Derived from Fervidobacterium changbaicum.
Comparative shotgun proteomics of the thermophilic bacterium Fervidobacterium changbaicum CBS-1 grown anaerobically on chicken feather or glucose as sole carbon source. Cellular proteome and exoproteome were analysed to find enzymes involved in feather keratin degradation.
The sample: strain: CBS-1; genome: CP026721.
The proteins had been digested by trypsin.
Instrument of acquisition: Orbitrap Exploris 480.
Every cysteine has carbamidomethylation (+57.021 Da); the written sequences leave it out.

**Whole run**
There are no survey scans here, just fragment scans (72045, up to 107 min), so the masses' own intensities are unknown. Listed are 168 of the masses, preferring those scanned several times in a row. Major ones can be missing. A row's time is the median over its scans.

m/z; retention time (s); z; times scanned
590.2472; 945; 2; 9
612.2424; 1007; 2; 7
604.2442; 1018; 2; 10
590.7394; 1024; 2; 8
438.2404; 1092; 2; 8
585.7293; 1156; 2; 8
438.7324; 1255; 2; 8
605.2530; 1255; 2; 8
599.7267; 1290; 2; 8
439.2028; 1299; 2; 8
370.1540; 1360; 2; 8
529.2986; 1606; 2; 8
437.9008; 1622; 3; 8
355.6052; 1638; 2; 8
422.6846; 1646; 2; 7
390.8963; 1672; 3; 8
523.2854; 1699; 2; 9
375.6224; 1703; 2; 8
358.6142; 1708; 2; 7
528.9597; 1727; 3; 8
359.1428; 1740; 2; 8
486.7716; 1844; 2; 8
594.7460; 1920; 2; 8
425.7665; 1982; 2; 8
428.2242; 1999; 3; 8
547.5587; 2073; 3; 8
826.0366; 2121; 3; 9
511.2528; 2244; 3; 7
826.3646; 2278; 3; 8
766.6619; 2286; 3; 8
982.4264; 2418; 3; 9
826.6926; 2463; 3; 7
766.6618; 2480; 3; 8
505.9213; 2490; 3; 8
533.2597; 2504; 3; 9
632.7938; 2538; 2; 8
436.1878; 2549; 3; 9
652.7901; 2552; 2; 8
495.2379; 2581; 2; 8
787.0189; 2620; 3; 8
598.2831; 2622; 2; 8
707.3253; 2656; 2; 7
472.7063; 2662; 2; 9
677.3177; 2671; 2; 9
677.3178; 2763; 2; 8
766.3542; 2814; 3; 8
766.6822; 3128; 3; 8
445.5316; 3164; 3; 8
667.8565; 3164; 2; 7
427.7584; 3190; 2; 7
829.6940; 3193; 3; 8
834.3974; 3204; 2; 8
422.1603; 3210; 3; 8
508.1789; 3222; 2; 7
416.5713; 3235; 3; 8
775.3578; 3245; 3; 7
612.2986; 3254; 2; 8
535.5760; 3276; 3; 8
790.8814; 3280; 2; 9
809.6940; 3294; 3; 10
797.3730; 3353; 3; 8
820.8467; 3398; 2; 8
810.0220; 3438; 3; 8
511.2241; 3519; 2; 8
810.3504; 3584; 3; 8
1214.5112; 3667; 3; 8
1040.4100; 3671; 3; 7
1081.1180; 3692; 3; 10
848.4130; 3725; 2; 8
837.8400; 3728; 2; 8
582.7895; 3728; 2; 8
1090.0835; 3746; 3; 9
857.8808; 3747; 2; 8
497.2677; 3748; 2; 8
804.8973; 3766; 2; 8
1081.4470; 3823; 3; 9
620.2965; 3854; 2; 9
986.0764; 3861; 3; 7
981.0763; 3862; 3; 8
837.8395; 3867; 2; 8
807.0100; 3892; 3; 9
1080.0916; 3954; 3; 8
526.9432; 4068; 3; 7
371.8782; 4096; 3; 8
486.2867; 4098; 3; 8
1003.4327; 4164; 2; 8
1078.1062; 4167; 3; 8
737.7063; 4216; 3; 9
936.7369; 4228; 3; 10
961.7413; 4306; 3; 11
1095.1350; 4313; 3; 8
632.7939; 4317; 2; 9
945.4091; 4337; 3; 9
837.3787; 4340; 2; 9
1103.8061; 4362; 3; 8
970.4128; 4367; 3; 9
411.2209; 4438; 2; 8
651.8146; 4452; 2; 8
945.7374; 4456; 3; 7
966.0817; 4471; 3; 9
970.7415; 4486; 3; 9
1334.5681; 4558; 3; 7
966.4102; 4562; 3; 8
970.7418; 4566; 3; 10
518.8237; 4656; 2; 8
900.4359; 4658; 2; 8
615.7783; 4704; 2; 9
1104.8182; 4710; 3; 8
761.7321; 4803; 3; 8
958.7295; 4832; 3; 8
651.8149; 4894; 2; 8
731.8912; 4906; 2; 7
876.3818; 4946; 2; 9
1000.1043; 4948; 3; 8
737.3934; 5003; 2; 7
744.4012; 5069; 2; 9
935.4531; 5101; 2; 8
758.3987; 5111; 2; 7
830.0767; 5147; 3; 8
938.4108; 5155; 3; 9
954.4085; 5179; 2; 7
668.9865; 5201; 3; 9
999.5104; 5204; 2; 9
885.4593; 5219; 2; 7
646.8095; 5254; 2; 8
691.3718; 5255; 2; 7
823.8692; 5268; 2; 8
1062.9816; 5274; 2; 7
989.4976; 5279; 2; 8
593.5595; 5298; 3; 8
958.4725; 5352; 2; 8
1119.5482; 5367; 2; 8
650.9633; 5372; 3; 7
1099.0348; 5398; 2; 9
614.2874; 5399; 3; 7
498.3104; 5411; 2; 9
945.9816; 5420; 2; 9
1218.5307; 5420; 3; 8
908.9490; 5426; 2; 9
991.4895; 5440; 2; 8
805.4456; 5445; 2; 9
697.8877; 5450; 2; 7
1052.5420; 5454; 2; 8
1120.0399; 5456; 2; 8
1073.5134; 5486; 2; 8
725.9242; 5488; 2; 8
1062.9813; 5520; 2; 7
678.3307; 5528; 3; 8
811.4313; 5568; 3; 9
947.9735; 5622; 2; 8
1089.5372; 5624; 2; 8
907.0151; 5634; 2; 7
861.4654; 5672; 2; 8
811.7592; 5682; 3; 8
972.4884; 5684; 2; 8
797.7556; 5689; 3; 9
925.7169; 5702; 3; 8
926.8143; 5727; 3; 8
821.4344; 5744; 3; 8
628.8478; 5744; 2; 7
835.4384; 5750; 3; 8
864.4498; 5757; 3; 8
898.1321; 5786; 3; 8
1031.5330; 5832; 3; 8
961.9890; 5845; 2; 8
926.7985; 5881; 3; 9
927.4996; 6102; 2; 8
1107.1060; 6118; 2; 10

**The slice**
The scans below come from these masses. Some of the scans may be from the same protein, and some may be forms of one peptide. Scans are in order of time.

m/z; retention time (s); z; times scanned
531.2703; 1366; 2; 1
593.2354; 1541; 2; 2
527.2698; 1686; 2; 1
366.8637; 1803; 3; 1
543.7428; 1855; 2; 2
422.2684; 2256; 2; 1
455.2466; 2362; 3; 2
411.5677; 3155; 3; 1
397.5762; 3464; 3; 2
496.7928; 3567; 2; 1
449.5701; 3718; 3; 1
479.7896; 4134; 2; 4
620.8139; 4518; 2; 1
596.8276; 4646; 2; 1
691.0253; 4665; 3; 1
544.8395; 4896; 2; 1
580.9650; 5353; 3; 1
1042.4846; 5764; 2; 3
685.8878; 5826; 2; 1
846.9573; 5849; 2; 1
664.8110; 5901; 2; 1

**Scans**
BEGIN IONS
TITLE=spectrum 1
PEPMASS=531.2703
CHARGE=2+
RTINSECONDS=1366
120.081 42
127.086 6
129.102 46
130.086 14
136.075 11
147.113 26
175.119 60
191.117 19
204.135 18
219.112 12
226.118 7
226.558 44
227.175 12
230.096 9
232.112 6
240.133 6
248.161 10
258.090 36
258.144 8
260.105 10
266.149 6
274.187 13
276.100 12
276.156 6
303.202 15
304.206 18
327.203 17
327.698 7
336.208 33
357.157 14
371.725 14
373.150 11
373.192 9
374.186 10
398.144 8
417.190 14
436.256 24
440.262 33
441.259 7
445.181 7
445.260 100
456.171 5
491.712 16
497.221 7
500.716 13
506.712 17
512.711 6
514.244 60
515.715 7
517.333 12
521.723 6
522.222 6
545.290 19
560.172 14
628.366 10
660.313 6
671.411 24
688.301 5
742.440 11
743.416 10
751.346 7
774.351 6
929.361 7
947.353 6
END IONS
Proposed peptide: no confident match

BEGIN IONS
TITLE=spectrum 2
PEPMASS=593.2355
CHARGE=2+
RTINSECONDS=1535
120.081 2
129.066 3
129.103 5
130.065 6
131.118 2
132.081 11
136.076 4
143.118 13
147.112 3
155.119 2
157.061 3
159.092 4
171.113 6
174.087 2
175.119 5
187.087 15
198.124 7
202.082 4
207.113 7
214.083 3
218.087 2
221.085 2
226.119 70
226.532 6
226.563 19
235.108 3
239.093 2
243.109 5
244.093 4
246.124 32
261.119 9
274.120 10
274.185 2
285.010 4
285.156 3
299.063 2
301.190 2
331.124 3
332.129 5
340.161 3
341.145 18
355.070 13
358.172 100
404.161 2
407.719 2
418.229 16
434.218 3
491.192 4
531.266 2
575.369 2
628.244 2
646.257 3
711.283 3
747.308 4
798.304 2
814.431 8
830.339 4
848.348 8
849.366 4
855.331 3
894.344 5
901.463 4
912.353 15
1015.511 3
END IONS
Proposed peptide: unidentified

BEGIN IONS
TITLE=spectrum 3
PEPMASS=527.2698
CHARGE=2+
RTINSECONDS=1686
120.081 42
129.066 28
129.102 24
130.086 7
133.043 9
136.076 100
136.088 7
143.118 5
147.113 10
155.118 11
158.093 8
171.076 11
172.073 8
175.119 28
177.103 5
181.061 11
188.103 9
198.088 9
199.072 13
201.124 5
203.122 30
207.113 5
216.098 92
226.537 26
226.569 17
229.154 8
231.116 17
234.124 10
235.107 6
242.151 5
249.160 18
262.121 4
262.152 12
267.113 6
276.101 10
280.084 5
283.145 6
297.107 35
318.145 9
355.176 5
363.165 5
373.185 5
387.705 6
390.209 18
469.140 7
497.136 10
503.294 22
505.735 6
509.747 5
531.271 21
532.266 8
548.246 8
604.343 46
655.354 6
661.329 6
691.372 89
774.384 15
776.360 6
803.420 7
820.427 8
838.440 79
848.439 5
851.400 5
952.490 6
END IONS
Proposed peptide: TNFSTIQSR
Confidence: 99%
Other possibilities: -
From: Small ribosomal subunit protein uS2 (rpsB, A0ABX5QSR8)
What each peak is: Imm-F = 120.081 | y1-NH3 = 158.093 | y1 = 175.119 | a2 = 188.103 | b2-H2O = 198.088 | b2-NH3 = 199.072 | internal FS-CO = 207.113 | b2 = 216.098 | internal NF-CO = 234.124 | internal FS = 235.107 | internal IQ = 242.151 | internal NF = 262.121 | y2 = 262.152 | b3 = 363.165 | y3-NH3 = 373.185 | y3 = 390.209 | y4 = 503.294 | y5 = 604.343 | y6 = 691.372 | b7-H2O = 774.384 | y7-H2O = 820.427 | y7 = 838.440 | y8 = 952.490

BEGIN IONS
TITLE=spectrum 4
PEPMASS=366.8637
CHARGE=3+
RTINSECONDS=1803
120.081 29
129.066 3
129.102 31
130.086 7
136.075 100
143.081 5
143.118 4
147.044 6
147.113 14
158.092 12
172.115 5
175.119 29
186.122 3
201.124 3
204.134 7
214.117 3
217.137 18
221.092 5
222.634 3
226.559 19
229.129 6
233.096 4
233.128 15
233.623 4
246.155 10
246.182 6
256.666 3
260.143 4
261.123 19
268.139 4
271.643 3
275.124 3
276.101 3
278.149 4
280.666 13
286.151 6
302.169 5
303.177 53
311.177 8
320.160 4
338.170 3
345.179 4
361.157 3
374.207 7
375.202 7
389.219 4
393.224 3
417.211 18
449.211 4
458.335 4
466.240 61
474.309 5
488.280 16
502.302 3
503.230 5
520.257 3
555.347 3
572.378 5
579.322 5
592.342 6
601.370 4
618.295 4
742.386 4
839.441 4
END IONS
Proposed peptide: MKPYIYGAR
Confidence: 98%
Other possibilities: -
From: Small ribosomal subunit protein uS2 (rpsB, A0ABX5QSR8)
What each peak is: internal GA = 129.066 | Imm-Y = 136.075 | y1-NH3 = 158.092 | y1 = 175.119 | internal YG = 221.092 | y2-NH3 = 229.129 | internal PY-CO = 233.128 | y4²⁺ = 233.623 | y2 = 246.155 | b2 = 260.143 | internal PY = 261.123 | y3-NH3 = 286.151 | y3 = 303.177 | internal PYI = 374.207 | internal KPY = 389.219 | y4-NH3 = 449.211 | y4 = 466.240 | internal KPYI = 502.302 | b4-NH3 = 503.230 | b4 = 520.257 | y5 = 579.322 | y6 = 742.386 | y7 = 839.441

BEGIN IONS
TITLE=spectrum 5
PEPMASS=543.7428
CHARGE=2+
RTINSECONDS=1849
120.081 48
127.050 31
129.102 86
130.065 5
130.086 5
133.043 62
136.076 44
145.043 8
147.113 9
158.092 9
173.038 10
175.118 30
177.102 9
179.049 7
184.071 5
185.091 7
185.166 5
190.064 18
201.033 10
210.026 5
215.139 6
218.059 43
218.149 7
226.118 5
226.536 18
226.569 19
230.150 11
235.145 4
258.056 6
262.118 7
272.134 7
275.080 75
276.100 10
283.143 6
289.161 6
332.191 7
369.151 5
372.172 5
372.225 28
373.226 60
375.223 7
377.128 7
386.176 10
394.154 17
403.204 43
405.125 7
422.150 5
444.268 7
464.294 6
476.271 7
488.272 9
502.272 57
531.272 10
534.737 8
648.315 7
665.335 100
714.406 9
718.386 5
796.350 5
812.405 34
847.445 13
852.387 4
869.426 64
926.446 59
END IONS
Proposed peptide: CGGFYVNNR
Confidence: 99%
Other possibilities: -
From: Small ribosomal subunit protein uS2 (rpsB, A0ABX5QSR8)
What each peak is: Imm-F = 120.081 | a1 = 133.043 | Imm-Y = 136.076 | y1-NH3 = 158.092 | y1 = 175.118 | a2 = 190.064 | b2 = 218.059 | internal GGF = 262.118 | y2-NH3 = 272.134 | b3 = 275.080 | y2 = 289.161 | y3-NH3 = 386.176 | a4 = 394.154 | y3 = 403.204 | b4 = 422.150 | y4 = 502.272 | p-H2O²⁺ = 534.737 | y5-NH3 = 648.315 | y5 = 665.335 | y6 = 812.405 | y7 = 869.426 | y8 = 926.446

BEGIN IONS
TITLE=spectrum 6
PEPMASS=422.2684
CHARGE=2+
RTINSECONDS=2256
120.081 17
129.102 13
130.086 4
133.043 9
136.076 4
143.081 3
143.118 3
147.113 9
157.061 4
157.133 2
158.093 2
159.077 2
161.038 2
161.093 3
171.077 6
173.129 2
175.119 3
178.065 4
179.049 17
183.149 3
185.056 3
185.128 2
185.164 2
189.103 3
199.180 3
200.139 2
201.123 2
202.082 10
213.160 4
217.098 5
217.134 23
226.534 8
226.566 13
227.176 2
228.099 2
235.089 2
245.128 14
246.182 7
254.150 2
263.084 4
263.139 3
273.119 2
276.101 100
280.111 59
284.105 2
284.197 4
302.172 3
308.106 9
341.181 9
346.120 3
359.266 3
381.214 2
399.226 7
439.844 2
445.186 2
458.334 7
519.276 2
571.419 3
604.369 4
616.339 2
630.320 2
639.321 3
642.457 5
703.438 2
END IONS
Proposed peptide: SNAIVIVK
Confidence: 70%
Other possibilities: SNAIVLVK, probability 15%
These differ only by I and L, which have the same mass.
From: Phosphoribosylaminoimidazolecarboxamide formyltransferase (CBS1_07390, A0ABX5QT11)
What each peak is (top candidate): y1-H2O = 129.102 | y1-NH3 = 130.086 | y1 = 147.113 | b2-NH3 = 185.056 | b2 = 202.082 | y2 = 246.182 | b3 = 273.119 | y3 = 359.266 | y4 = 458.334 | y5 = 571.419 | y6 = 642.457

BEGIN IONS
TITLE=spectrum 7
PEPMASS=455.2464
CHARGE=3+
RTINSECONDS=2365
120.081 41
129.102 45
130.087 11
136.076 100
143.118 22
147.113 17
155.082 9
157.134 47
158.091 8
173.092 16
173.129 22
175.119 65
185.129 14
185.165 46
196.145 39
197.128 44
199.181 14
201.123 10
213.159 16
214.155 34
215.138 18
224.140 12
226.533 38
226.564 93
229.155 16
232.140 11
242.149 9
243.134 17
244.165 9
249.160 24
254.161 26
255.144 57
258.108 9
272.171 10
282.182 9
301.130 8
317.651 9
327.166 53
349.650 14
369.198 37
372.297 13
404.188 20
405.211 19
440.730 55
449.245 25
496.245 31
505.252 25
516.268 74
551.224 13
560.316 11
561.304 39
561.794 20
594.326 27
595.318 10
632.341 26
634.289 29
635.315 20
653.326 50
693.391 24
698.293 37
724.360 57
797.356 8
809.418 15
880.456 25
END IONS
Proposed peptide: QLLEAGVHFGHR
Confidence: 99%
Other possibilities: -
From: Small ribosomal subunit protein uS2 (rpsB, A0ABX5QSR8)
What each peak is: Imm-F = 120.081 | y1-NH3 = 158.091 | y1 = 175.119 | a2 = 214.155 | b2-H2O = 224.140 | b2 = 242.149 | internal EAG = 258.108 | y5²⁺ = 327.166 | y3 = 369.198 | y7²⁺ = 405.211 | y8²⁺ = 440.730 | p-H2O³⁺ = 449.245 | y9-H2O²⁺ = 496.245 | y9²⁺ = 505.252 | y4 = 516.268 | y10²⁺ = 561.794 | b6-H2O = 594.326 | y5 = 653.326 | b7-H2O = 693.391 | y7 = 809.418 | y8 = 880.456

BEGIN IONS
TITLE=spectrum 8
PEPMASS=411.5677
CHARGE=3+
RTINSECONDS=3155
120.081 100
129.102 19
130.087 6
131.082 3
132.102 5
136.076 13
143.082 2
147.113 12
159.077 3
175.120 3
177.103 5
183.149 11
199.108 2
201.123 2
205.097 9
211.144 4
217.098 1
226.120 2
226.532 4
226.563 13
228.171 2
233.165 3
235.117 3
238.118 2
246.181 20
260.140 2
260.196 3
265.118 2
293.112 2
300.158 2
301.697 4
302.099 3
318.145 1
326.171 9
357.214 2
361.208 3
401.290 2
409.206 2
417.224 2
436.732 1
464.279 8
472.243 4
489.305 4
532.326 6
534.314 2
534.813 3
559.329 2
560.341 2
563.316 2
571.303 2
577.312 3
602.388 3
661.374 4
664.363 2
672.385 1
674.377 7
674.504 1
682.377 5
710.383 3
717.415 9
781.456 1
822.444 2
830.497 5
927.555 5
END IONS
Proposed peptide: FGTPIDIKDVK
Confidence: 99%
Other possibilities: -
From: Phosphoribosylaminoimidazolecarboxamide formyltransferase (CBS1_07390, A0ABX5QT11)
What each peak is: Imm-F = 120.081 | y1-H2O = 129.102 | y1-NH3 = 130.087 | internal GT-CO = 131.082 | y1 = 147.113 | internal GT = 159.077 | a2 = 177.103 | internal PI-CO = 183.149 | internal TP = 199.108 | b2 = 205.097 | internal PI = 211.144 | y2-H2O = 228.171 | y2 = 246.181 | y5²⁺ = 301.697 | internal PID = 326.171 | internal DIK = 357.214 | y3 = 361.208 | y8²⁺ = 464.279 | internal DIKD = 472.243 | y4 = 489.305 | y10-H2O²⁺ = 534.314 | y10-H2O²⁺ M+1 = 534.813 | y5 = 602.388 | internal PIDIKD = 682.377 | y6 = 717.415 | y7 = 830.497 | y8 = 927.555

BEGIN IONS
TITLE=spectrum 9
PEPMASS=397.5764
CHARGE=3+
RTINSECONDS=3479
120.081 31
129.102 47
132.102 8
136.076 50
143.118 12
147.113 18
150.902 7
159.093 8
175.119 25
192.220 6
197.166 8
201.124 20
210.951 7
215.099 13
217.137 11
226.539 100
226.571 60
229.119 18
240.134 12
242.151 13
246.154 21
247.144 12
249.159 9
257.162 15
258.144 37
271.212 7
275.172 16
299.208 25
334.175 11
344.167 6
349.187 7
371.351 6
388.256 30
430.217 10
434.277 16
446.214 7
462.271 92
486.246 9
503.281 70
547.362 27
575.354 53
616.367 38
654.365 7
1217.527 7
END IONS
Proposed peptide: KGIYIIDLQK
Confidence: 99%
Other possibilities: -
From: Small ribosomal subunit protein uS2 (rpsB, A0ABX5QSR8)
What each peak is: y1-H2O = 129.102 | Imm-Y = 136.076 | y1 = 147.113 | internal ID-CO = 201.124 | internal ID = 229.119 | internal LQ = 242.151 | y2-H2O = 257.162 | y2-NH3 = 258.144 | a3 = 271.212 | y2 = 275.172 | b3 = 299.208 | internal GIY = 334.175 | y3 = 388.256 | a4 = 434.277 | b4 = 462.271 | y4 = 503.281 | a5 = 547.362 | b5 = 575.354 | y5 = 616.367

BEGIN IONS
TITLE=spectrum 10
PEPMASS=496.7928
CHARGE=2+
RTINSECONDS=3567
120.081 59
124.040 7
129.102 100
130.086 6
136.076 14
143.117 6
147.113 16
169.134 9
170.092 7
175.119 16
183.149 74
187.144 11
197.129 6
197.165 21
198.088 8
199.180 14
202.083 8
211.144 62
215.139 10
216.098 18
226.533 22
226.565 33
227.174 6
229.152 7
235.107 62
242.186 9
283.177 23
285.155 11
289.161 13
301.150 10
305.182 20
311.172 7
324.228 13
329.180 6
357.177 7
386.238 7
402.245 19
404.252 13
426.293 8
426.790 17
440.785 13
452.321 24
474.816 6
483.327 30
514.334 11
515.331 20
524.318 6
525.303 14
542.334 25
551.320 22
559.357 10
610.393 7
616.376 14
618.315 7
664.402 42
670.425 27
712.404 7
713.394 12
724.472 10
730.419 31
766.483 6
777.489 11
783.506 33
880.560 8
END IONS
Proposed peptide: GGTILFVGTK
Confidence: 99%
Other possibilities: -
From: Small ribosomal subunit protein uS2 (rpsB, A0ABX5QSR8)
What each peak is: Imm-F = 120.081 | y1-H2O = 129.102 | y1-NH3 = 130.086 | y1 = 147.113 | b3-H2O = 198.088 | b3 = 216.098 | y3 = 305.182 | b4-H2O = 311.172 | b4 = 329.180 | y4-H2O = 386.238 | y4 = 404.252 | y5 = 551.320 | y6 = 664.402 | y7 = 777.489

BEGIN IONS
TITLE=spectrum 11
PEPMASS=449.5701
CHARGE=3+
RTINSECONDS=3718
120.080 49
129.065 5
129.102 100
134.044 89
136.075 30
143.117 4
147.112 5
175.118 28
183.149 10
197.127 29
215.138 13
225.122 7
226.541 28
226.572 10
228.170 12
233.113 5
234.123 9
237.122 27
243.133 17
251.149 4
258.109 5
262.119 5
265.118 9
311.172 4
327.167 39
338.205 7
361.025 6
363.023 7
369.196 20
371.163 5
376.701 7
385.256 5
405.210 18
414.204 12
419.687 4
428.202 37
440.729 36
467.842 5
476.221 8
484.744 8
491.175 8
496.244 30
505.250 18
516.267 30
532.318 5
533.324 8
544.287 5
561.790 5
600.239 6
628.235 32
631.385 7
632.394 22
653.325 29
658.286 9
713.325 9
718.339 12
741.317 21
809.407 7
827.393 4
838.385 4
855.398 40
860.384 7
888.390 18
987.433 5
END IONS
Relative to scan 7, this peptide measures about 17.03 Da lighter. Recurring here: scan 7's y4, y5, y5²⁺, y7, y7²⁺, y8²⁺, y9²⁺ and y10²⁺. Moved by the same mass: scan 7's b2 to 225.122.
Proposed peptide: (pyro)-QLLEAGVHFGHR
Confidence: 99%
Other possibilities: -
From: Small ribosomal subunit protein uS2 (rpsB, A0ABX5QSR8)
What each peak is: Imm-F = 120.080 | y1 = 175.118 | a2 = 197.127 | b2 = 225.122 | internal EAG = 258.109 | y5²⁺ = 327.167 | b3 = 338.205 | y3 = 369.196 | y6²⁺ = 376.701 | y7²⁺ = 405.210 | y8²⁺ = 440.729 | y9-H2O²⁺ = 496.244 | y9²⁺ = 505.250 | y4 = 516.267 | y10²⁺ = 561.790 | y5 = 653.325 | y7 = 809.407

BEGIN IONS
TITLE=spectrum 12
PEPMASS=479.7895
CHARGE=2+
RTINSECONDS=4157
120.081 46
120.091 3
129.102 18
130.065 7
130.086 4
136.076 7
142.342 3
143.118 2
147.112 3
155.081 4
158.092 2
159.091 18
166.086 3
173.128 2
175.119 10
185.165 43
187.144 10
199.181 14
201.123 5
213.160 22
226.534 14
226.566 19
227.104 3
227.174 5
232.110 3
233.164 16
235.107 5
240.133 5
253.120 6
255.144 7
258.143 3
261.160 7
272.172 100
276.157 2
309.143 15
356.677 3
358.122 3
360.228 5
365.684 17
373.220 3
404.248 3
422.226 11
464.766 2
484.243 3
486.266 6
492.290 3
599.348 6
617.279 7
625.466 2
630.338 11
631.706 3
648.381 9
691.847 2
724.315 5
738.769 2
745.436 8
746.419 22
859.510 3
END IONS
Proposed peptide: VIFIVDPR
Confidence: 99%
Other possibilities: -
From: Small ribosomal subunit protein uS2 (rpsB, A0ABX5QSR8)
What each peak is: Imm-F = 120.081 | y1-NH3 = 158.092 | y1 = 175.119 | a2 = 185.165 | b2 = 213.160 | internal IF-CO = 233.164 | y2-NH3 = 255.144 | internal IF = 261.160 | y2 = 272.172 | b3 = 360.228 | y4 = 486.266 | y5 = 599.348 | y6 = 746.419 | y7 = 859.510

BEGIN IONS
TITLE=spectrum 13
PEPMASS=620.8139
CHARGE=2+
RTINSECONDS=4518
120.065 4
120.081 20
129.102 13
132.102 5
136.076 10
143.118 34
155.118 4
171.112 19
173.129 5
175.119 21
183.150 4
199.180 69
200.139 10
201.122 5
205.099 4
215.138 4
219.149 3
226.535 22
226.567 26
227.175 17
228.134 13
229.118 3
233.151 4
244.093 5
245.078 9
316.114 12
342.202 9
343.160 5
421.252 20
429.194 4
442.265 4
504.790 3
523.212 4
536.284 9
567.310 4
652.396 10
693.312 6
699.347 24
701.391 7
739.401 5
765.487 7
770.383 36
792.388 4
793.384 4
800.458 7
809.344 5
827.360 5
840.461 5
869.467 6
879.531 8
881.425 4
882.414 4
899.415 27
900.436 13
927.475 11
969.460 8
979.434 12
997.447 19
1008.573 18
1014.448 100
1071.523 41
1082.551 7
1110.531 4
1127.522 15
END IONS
Proposed peptide: LLDEAYDFVR
Confidence: 99%
Other possibilities: -
From: Small ribosomal subunit protein uS2 (rpsB, A0ABX5QSR8)
What each peak is: Imm-F = 120.081 | Imm-Y = 136.076 | y1 = 175.119 | a2 = 199.180 | internal LD-CO = 201.122 | b2 = 227.175 | internal LD = 229.118 | internal DE = 245.078 | internal DEA = 316.114 | b3 = 342.202 | y3 = 421.252 | internal LDEA = 429.194 | y4 = 536.284 | y5 = 699.347 | y6 = 770.383 | y7-H2O = 881.425 | y7-NH3 = 882.414 | y7 = 899.415 | y8 = 1014.448 | y9-NH3 = 1110.531 | y9 = 1127.522

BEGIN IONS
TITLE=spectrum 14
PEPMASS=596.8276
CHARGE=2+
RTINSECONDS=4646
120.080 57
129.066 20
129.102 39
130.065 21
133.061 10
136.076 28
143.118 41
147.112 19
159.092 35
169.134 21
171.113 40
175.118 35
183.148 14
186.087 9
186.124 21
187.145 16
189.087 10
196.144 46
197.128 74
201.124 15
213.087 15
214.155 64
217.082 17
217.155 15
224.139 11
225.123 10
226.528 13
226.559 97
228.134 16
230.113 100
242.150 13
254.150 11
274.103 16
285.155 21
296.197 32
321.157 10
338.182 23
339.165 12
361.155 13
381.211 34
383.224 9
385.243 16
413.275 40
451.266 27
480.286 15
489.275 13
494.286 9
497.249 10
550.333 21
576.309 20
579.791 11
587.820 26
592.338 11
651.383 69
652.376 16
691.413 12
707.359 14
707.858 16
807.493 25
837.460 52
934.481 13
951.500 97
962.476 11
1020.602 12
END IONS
Proposed peptide: none found

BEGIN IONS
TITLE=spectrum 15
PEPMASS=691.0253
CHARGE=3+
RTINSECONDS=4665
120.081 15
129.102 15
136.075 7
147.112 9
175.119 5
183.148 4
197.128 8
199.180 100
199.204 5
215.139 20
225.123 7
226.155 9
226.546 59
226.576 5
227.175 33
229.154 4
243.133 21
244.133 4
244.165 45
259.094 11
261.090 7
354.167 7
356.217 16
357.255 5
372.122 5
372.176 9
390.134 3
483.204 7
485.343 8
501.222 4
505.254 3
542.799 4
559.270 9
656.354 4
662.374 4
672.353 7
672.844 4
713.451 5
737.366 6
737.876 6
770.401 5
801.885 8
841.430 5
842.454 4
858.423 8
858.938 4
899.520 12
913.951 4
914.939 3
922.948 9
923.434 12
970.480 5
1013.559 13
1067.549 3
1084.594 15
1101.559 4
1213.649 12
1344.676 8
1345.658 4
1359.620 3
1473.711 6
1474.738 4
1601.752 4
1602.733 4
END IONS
Proposed peptide: LIELEEMEANGELDKLPK
Confidence: 99%
Other possibilities: -
From: Small ribosomal subunit protein uS2 (rpsB, A0ABX5QSR8)
What each peak is: y1-H2O = 129.102 | y1 = 147.112 | a2 = 199.180 | internal IE-CO = 215.139 | internal IE-H2O = 225.123 | y2-H2O = 226.155 | b2 = 227.175 | internal IE = 243.133 | y2 = 244.165 | internal EE = 259.094 | internal EM = 261.090 | internal ELE-H2O = 354.167 | b3 = 356.217 | internal EEM-H2O = 372.122 | internal ELE = 372.176 | internal EEM = 390.134 | y4 = 485.343 | y10²⁺ = 542.799 | y12²⁺ = 672.844 | y6 = 713.451 | y13²⁺ = 737.366 | y14²⁺ = 801.885 | b7 = 858.423 | y8 = 899.520 | y16-H2O²⁺ = 913.951 | y16²⁺ = 922.948 | y17-H2O²⁺ = 970.480 | y9 = 1013.559 | y10 = 1084.594 | y11 = 1213.649 | y12 = 1344.676 | y13 = 1473.711

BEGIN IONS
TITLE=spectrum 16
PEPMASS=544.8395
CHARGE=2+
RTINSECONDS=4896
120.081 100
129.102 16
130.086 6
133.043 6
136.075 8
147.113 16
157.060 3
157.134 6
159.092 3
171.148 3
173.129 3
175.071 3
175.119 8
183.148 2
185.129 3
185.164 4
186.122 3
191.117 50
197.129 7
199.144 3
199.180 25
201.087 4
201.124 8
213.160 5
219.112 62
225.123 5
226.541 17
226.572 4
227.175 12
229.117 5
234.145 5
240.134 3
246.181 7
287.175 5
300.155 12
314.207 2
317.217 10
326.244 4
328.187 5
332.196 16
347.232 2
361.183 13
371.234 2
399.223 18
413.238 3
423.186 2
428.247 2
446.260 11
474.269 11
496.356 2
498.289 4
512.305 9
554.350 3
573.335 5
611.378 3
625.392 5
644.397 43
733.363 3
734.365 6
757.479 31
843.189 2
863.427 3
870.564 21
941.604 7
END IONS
Proposed peptide: FALIVVEAVK
Confidence: 99%
Other possibilities: -
From: Phosphoribosylaminoimidazolecarboxamide formyltransferase (CBS1_07390, A0ABX5QT11)
What each peak is: Imm-F = 120.081 | y1-H2O = 129.102 | y1-NH3 = 130.086 | y1 = 147.113 | internal AL-CO = 157.134 | internal VV-CO = 171.148 | internal AL = 185.129 | internal IV-CO = 185.164 | a2 = 191.117 | internal VV = 199.144 | internal LI-CO = 199.180 | internal EA = 201.087 | internal VE-CO = 201.124 | internal IV = 213.160 | b2 = 219.112 | internal LI = 227.175 | internal VE = 229.117 | y2 = 246.181 | internal VEA = 300.155 | y3 = 317.217 | internal LIV = 326.244 | internal VVE = 328.187 | b3 = 332.196 | internal VVEA = 399.223 | y4-H2O = 428.247 | y4 = 446.260 | y6 = 644.397 | y7 = 757.479 | y8 = 870.564 | y9 = 941.604

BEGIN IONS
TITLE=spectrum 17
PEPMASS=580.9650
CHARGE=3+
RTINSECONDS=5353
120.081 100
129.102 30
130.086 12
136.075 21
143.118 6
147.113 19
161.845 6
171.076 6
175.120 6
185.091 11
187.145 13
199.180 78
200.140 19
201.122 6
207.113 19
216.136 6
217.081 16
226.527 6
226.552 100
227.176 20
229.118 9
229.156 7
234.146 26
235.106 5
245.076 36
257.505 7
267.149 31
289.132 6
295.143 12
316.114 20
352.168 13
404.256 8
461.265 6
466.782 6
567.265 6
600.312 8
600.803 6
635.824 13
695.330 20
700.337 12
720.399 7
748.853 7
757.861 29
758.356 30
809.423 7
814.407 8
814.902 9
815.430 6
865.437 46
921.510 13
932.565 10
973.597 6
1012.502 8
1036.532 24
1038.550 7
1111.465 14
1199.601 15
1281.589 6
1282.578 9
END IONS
Compared with scan 13, the neutral mass is about 500.26 Da heavier. Shared peaks include scan 13's b2. Moved by the same mass: that scan's y3 to 921.510 (y8 here), y4 to 1036.532 (y9 here), y5 to 1199.601 (y10 here).
Proposed peptide: LLDEAYDFVRDVASK
Confidence: 99%
Other possibilities: -
From: Small ribosomal subunit protein uS2 (rpsB, A0ABX5QSR8)
What each peak is: Imm-F = 120.081 | y1-H2O = 129.102 | y1-NH3 = 130.086 | Imm-Y = 136.075 | y1 = 147.113 | a2 = 199.180 | internal LD-CO = 201.122 | internal AY-CO = 207.113 | y2-H2O = 216.136 | internal DE-CO = 217.081 | b2 = 227.176 | internal LD = 229.118 | y2 = 234.146 | internal AY = 235.106 | internal DE = 245.076 | internal DEA = 316.114 | y4 = 404.256 | y8²⁺ = 461.265 | y10²⁺ = 600.312 | y11²⁺ = 635.824 | y12²⁺ = 700.337 | y13-H2O²⁺ = 748.853 | y13²⁺ = 757.861 | y13²⁺ M+1 = 758.356 | y14²⁺ = 814.407 | y14²⁺ M+1 = 814.902 | y8 = 921.510 | y9 = 1036.532 | y10 = 1199.601

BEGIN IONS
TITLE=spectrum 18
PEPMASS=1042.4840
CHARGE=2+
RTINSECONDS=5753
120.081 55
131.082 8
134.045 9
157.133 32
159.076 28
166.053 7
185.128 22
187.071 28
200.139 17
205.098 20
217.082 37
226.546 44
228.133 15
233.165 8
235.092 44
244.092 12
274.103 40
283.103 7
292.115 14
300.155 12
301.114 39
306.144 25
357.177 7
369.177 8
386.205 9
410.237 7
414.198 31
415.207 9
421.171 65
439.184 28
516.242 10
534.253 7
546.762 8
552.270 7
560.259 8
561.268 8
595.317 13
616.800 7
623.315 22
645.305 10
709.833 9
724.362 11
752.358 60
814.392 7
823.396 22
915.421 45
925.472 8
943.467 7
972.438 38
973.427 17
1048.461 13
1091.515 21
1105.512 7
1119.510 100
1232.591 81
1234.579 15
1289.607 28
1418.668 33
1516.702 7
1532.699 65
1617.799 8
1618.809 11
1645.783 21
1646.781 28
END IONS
Proposed peptide: no peptide assigned

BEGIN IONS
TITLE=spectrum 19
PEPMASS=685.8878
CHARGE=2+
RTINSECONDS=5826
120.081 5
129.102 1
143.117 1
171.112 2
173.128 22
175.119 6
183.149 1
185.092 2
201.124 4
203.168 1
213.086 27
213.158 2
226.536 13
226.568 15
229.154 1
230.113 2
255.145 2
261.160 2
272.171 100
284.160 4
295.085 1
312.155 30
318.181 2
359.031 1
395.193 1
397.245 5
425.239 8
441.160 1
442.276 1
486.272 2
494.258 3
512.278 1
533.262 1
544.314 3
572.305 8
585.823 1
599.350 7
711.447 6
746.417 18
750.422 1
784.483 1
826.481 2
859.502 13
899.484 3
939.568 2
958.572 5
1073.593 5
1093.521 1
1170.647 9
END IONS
Compared with scan 12, the neutral mass is about 412.20 Da heavier. Recurring here: scan 12's y1, y2, y4, y5, y6 and y7.
Proposed peptide: SLPDVIFIVDPR
Confidence: 99%
Other possibilities: -
From: Small ribosomal subunit protein uS2 (rpsB, A0ABX5QSR8)
What each peak is: Imm-F = 120.081 | a2 = 173.128 | y1 = 175.119 | internal PD-CO = 185.092 | b2 = 201.124 | internal PD = 213.086 | internal VI = 213.158 | y2-NH3 = 255.145 | internal IF = 261.160 | y2 = 272.171 | internal PDV = 312.155 | b4-H2O = 395.193 | internal LPDV = 425.239 | y4 = 486.272 | b5-H2O = 494.258 | b5 = 512.278 | internal PDVIF = 572.305 | y10²⁺ = 585.823 | y5 = 599.350 | y6 = 746.417 | y7 = 859.502 | y8 = 958.572 | y9 = 1073.593 | y10 = 1170.647

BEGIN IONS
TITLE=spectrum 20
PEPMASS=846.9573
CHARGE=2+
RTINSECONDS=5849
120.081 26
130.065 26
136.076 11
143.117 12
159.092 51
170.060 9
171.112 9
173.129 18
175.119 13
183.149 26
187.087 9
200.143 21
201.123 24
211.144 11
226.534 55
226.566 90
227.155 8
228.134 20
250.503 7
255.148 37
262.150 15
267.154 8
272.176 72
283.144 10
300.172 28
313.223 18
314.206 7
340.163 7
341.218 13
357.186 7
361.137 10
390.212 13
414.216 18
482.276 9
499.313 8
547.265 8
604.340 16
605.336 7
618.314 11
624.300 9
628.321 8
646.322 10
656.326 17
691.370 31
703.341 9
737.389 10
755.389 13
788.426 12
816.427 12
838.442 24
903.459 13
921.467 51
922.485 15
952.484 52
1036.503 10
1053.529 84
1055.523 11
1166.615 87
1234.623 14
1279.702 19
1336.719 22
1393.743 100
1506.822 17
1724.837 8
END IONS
Against scan 3, the neutral mass is about 639.38 Da heavier. The peaks in common include that scan's y1, y2, y3, y5, y6, y7 and y8.
Proposed peptide: WLGGLLTNFSTIQSR
Confidence: 99%
Other possibilities: -
From: Small ribosomal subunit protein uS2 (rpsB, A0ABX5QSR8)
What each peak is: Imm-F = 120.081 | internal LG-CO = 143.117 | Imm-W = 159.092 | internal LG = 171.112 | y1 = 175.119 | internal LGG = 228.134 | y2 = 262.150 | a2 = 272.176 | b2 = 300.172 | internal LGGL = 341.218 | y3 = 390.212 | b4 = 414.216 | y5 = 604.340 | y6 = 691.370 | y7 = 838.442 | y8 = 952.484 | y9-NH3 = 1036.503 | y9 = 1053.529 | y10 = 1166.615 | y11 = 1279.702 | y12 = 1336.719 | y13 = 1393.743 | y14 = 1506.822

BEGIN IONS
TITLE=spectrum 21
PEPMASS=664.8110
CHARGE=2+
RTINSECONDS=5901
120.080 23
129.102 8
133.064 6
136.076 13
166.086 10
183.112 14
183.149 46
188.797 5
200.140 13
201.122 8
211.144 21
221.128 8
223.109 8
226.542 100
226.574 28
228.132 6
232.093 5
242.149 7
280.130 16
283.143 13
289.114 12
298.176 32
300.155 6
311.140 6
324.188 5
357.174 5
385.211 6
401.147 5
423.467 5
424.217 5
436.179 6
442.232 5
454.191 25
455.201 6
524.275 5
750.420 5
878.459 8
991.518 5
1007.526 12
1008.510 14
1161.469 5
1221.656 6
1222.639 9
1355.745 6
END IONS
Proposed peptide: unknown

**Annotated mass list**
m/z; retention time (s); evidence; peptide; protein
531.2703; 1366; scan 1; unlabelled; -
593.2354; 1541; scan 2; unlabelled; -
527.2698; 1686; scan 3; TNFSTIQSR; rpsB
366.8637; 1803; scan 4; MKPYIYGAR; rpsB
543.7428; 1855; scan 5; CGGFYVNNR; rpsB
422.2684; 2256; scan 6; SNAIVIVK (I or L uncertain); Phosphoribosylaminoimidazolecarboxamide formyltransferase (A0ABX5QT11)
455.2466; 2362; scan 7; QLLEAGVHFGHR; rpsB
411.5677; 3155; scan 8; FGTPIDIKDVK; Phosphoribosylaminoimidazolecarboxamide formyltransferase (A0ABX5QT11)
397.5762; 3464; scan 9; KGIYIIDLQK; rpsB
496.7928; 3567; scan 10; GGTILFVGTK; rpsB
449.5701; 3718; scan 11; (pyro)-QLLEAGVHFGHR; rpsB
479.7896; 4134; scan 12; VIFIVDPR; rpsB
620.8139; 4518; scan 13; LLDEAYDFVR; rpsB
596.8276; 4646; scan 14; unlabelled; -
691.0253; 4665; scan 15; LIELEEMEANGELDKLPK; rpsB
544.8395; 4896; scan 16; FALIVVEAVK; Phosphoribosylaminoimidazolecarboxamide formyltransferase (A0ABX5QT11)
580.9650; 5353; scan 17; LLDEAYDFVRDVASK; rpsB
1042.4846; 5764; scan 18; unlabelled; -
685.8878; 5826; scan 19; SLPDVIFIVDPR; rpsB
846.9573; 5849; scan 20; WLGGLLTNFSTIQSR; rpsB
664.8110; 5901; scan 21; unlabelled; -

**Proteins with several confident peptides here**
- Scans 3, 4, 5, 7, 9, 10, 11, 12, 13, 15, 17, 19 and 20: 12 peptides of Small ribosomal subunit protein uS2 (rpsB, A0ABX5QSR8). These scans cover residues 8-19, 27-45, 49-73, 87-110, 114-131 and 156-167 of its 258 residues.
- Scans 6, 8 and 16: 3 peptides of Phosphoribosylaminoimidazolecarboxamide formyltransferase (CBS1_07390, A0ABX5QT11). These scans cover residues 189-217 of its 307 residues.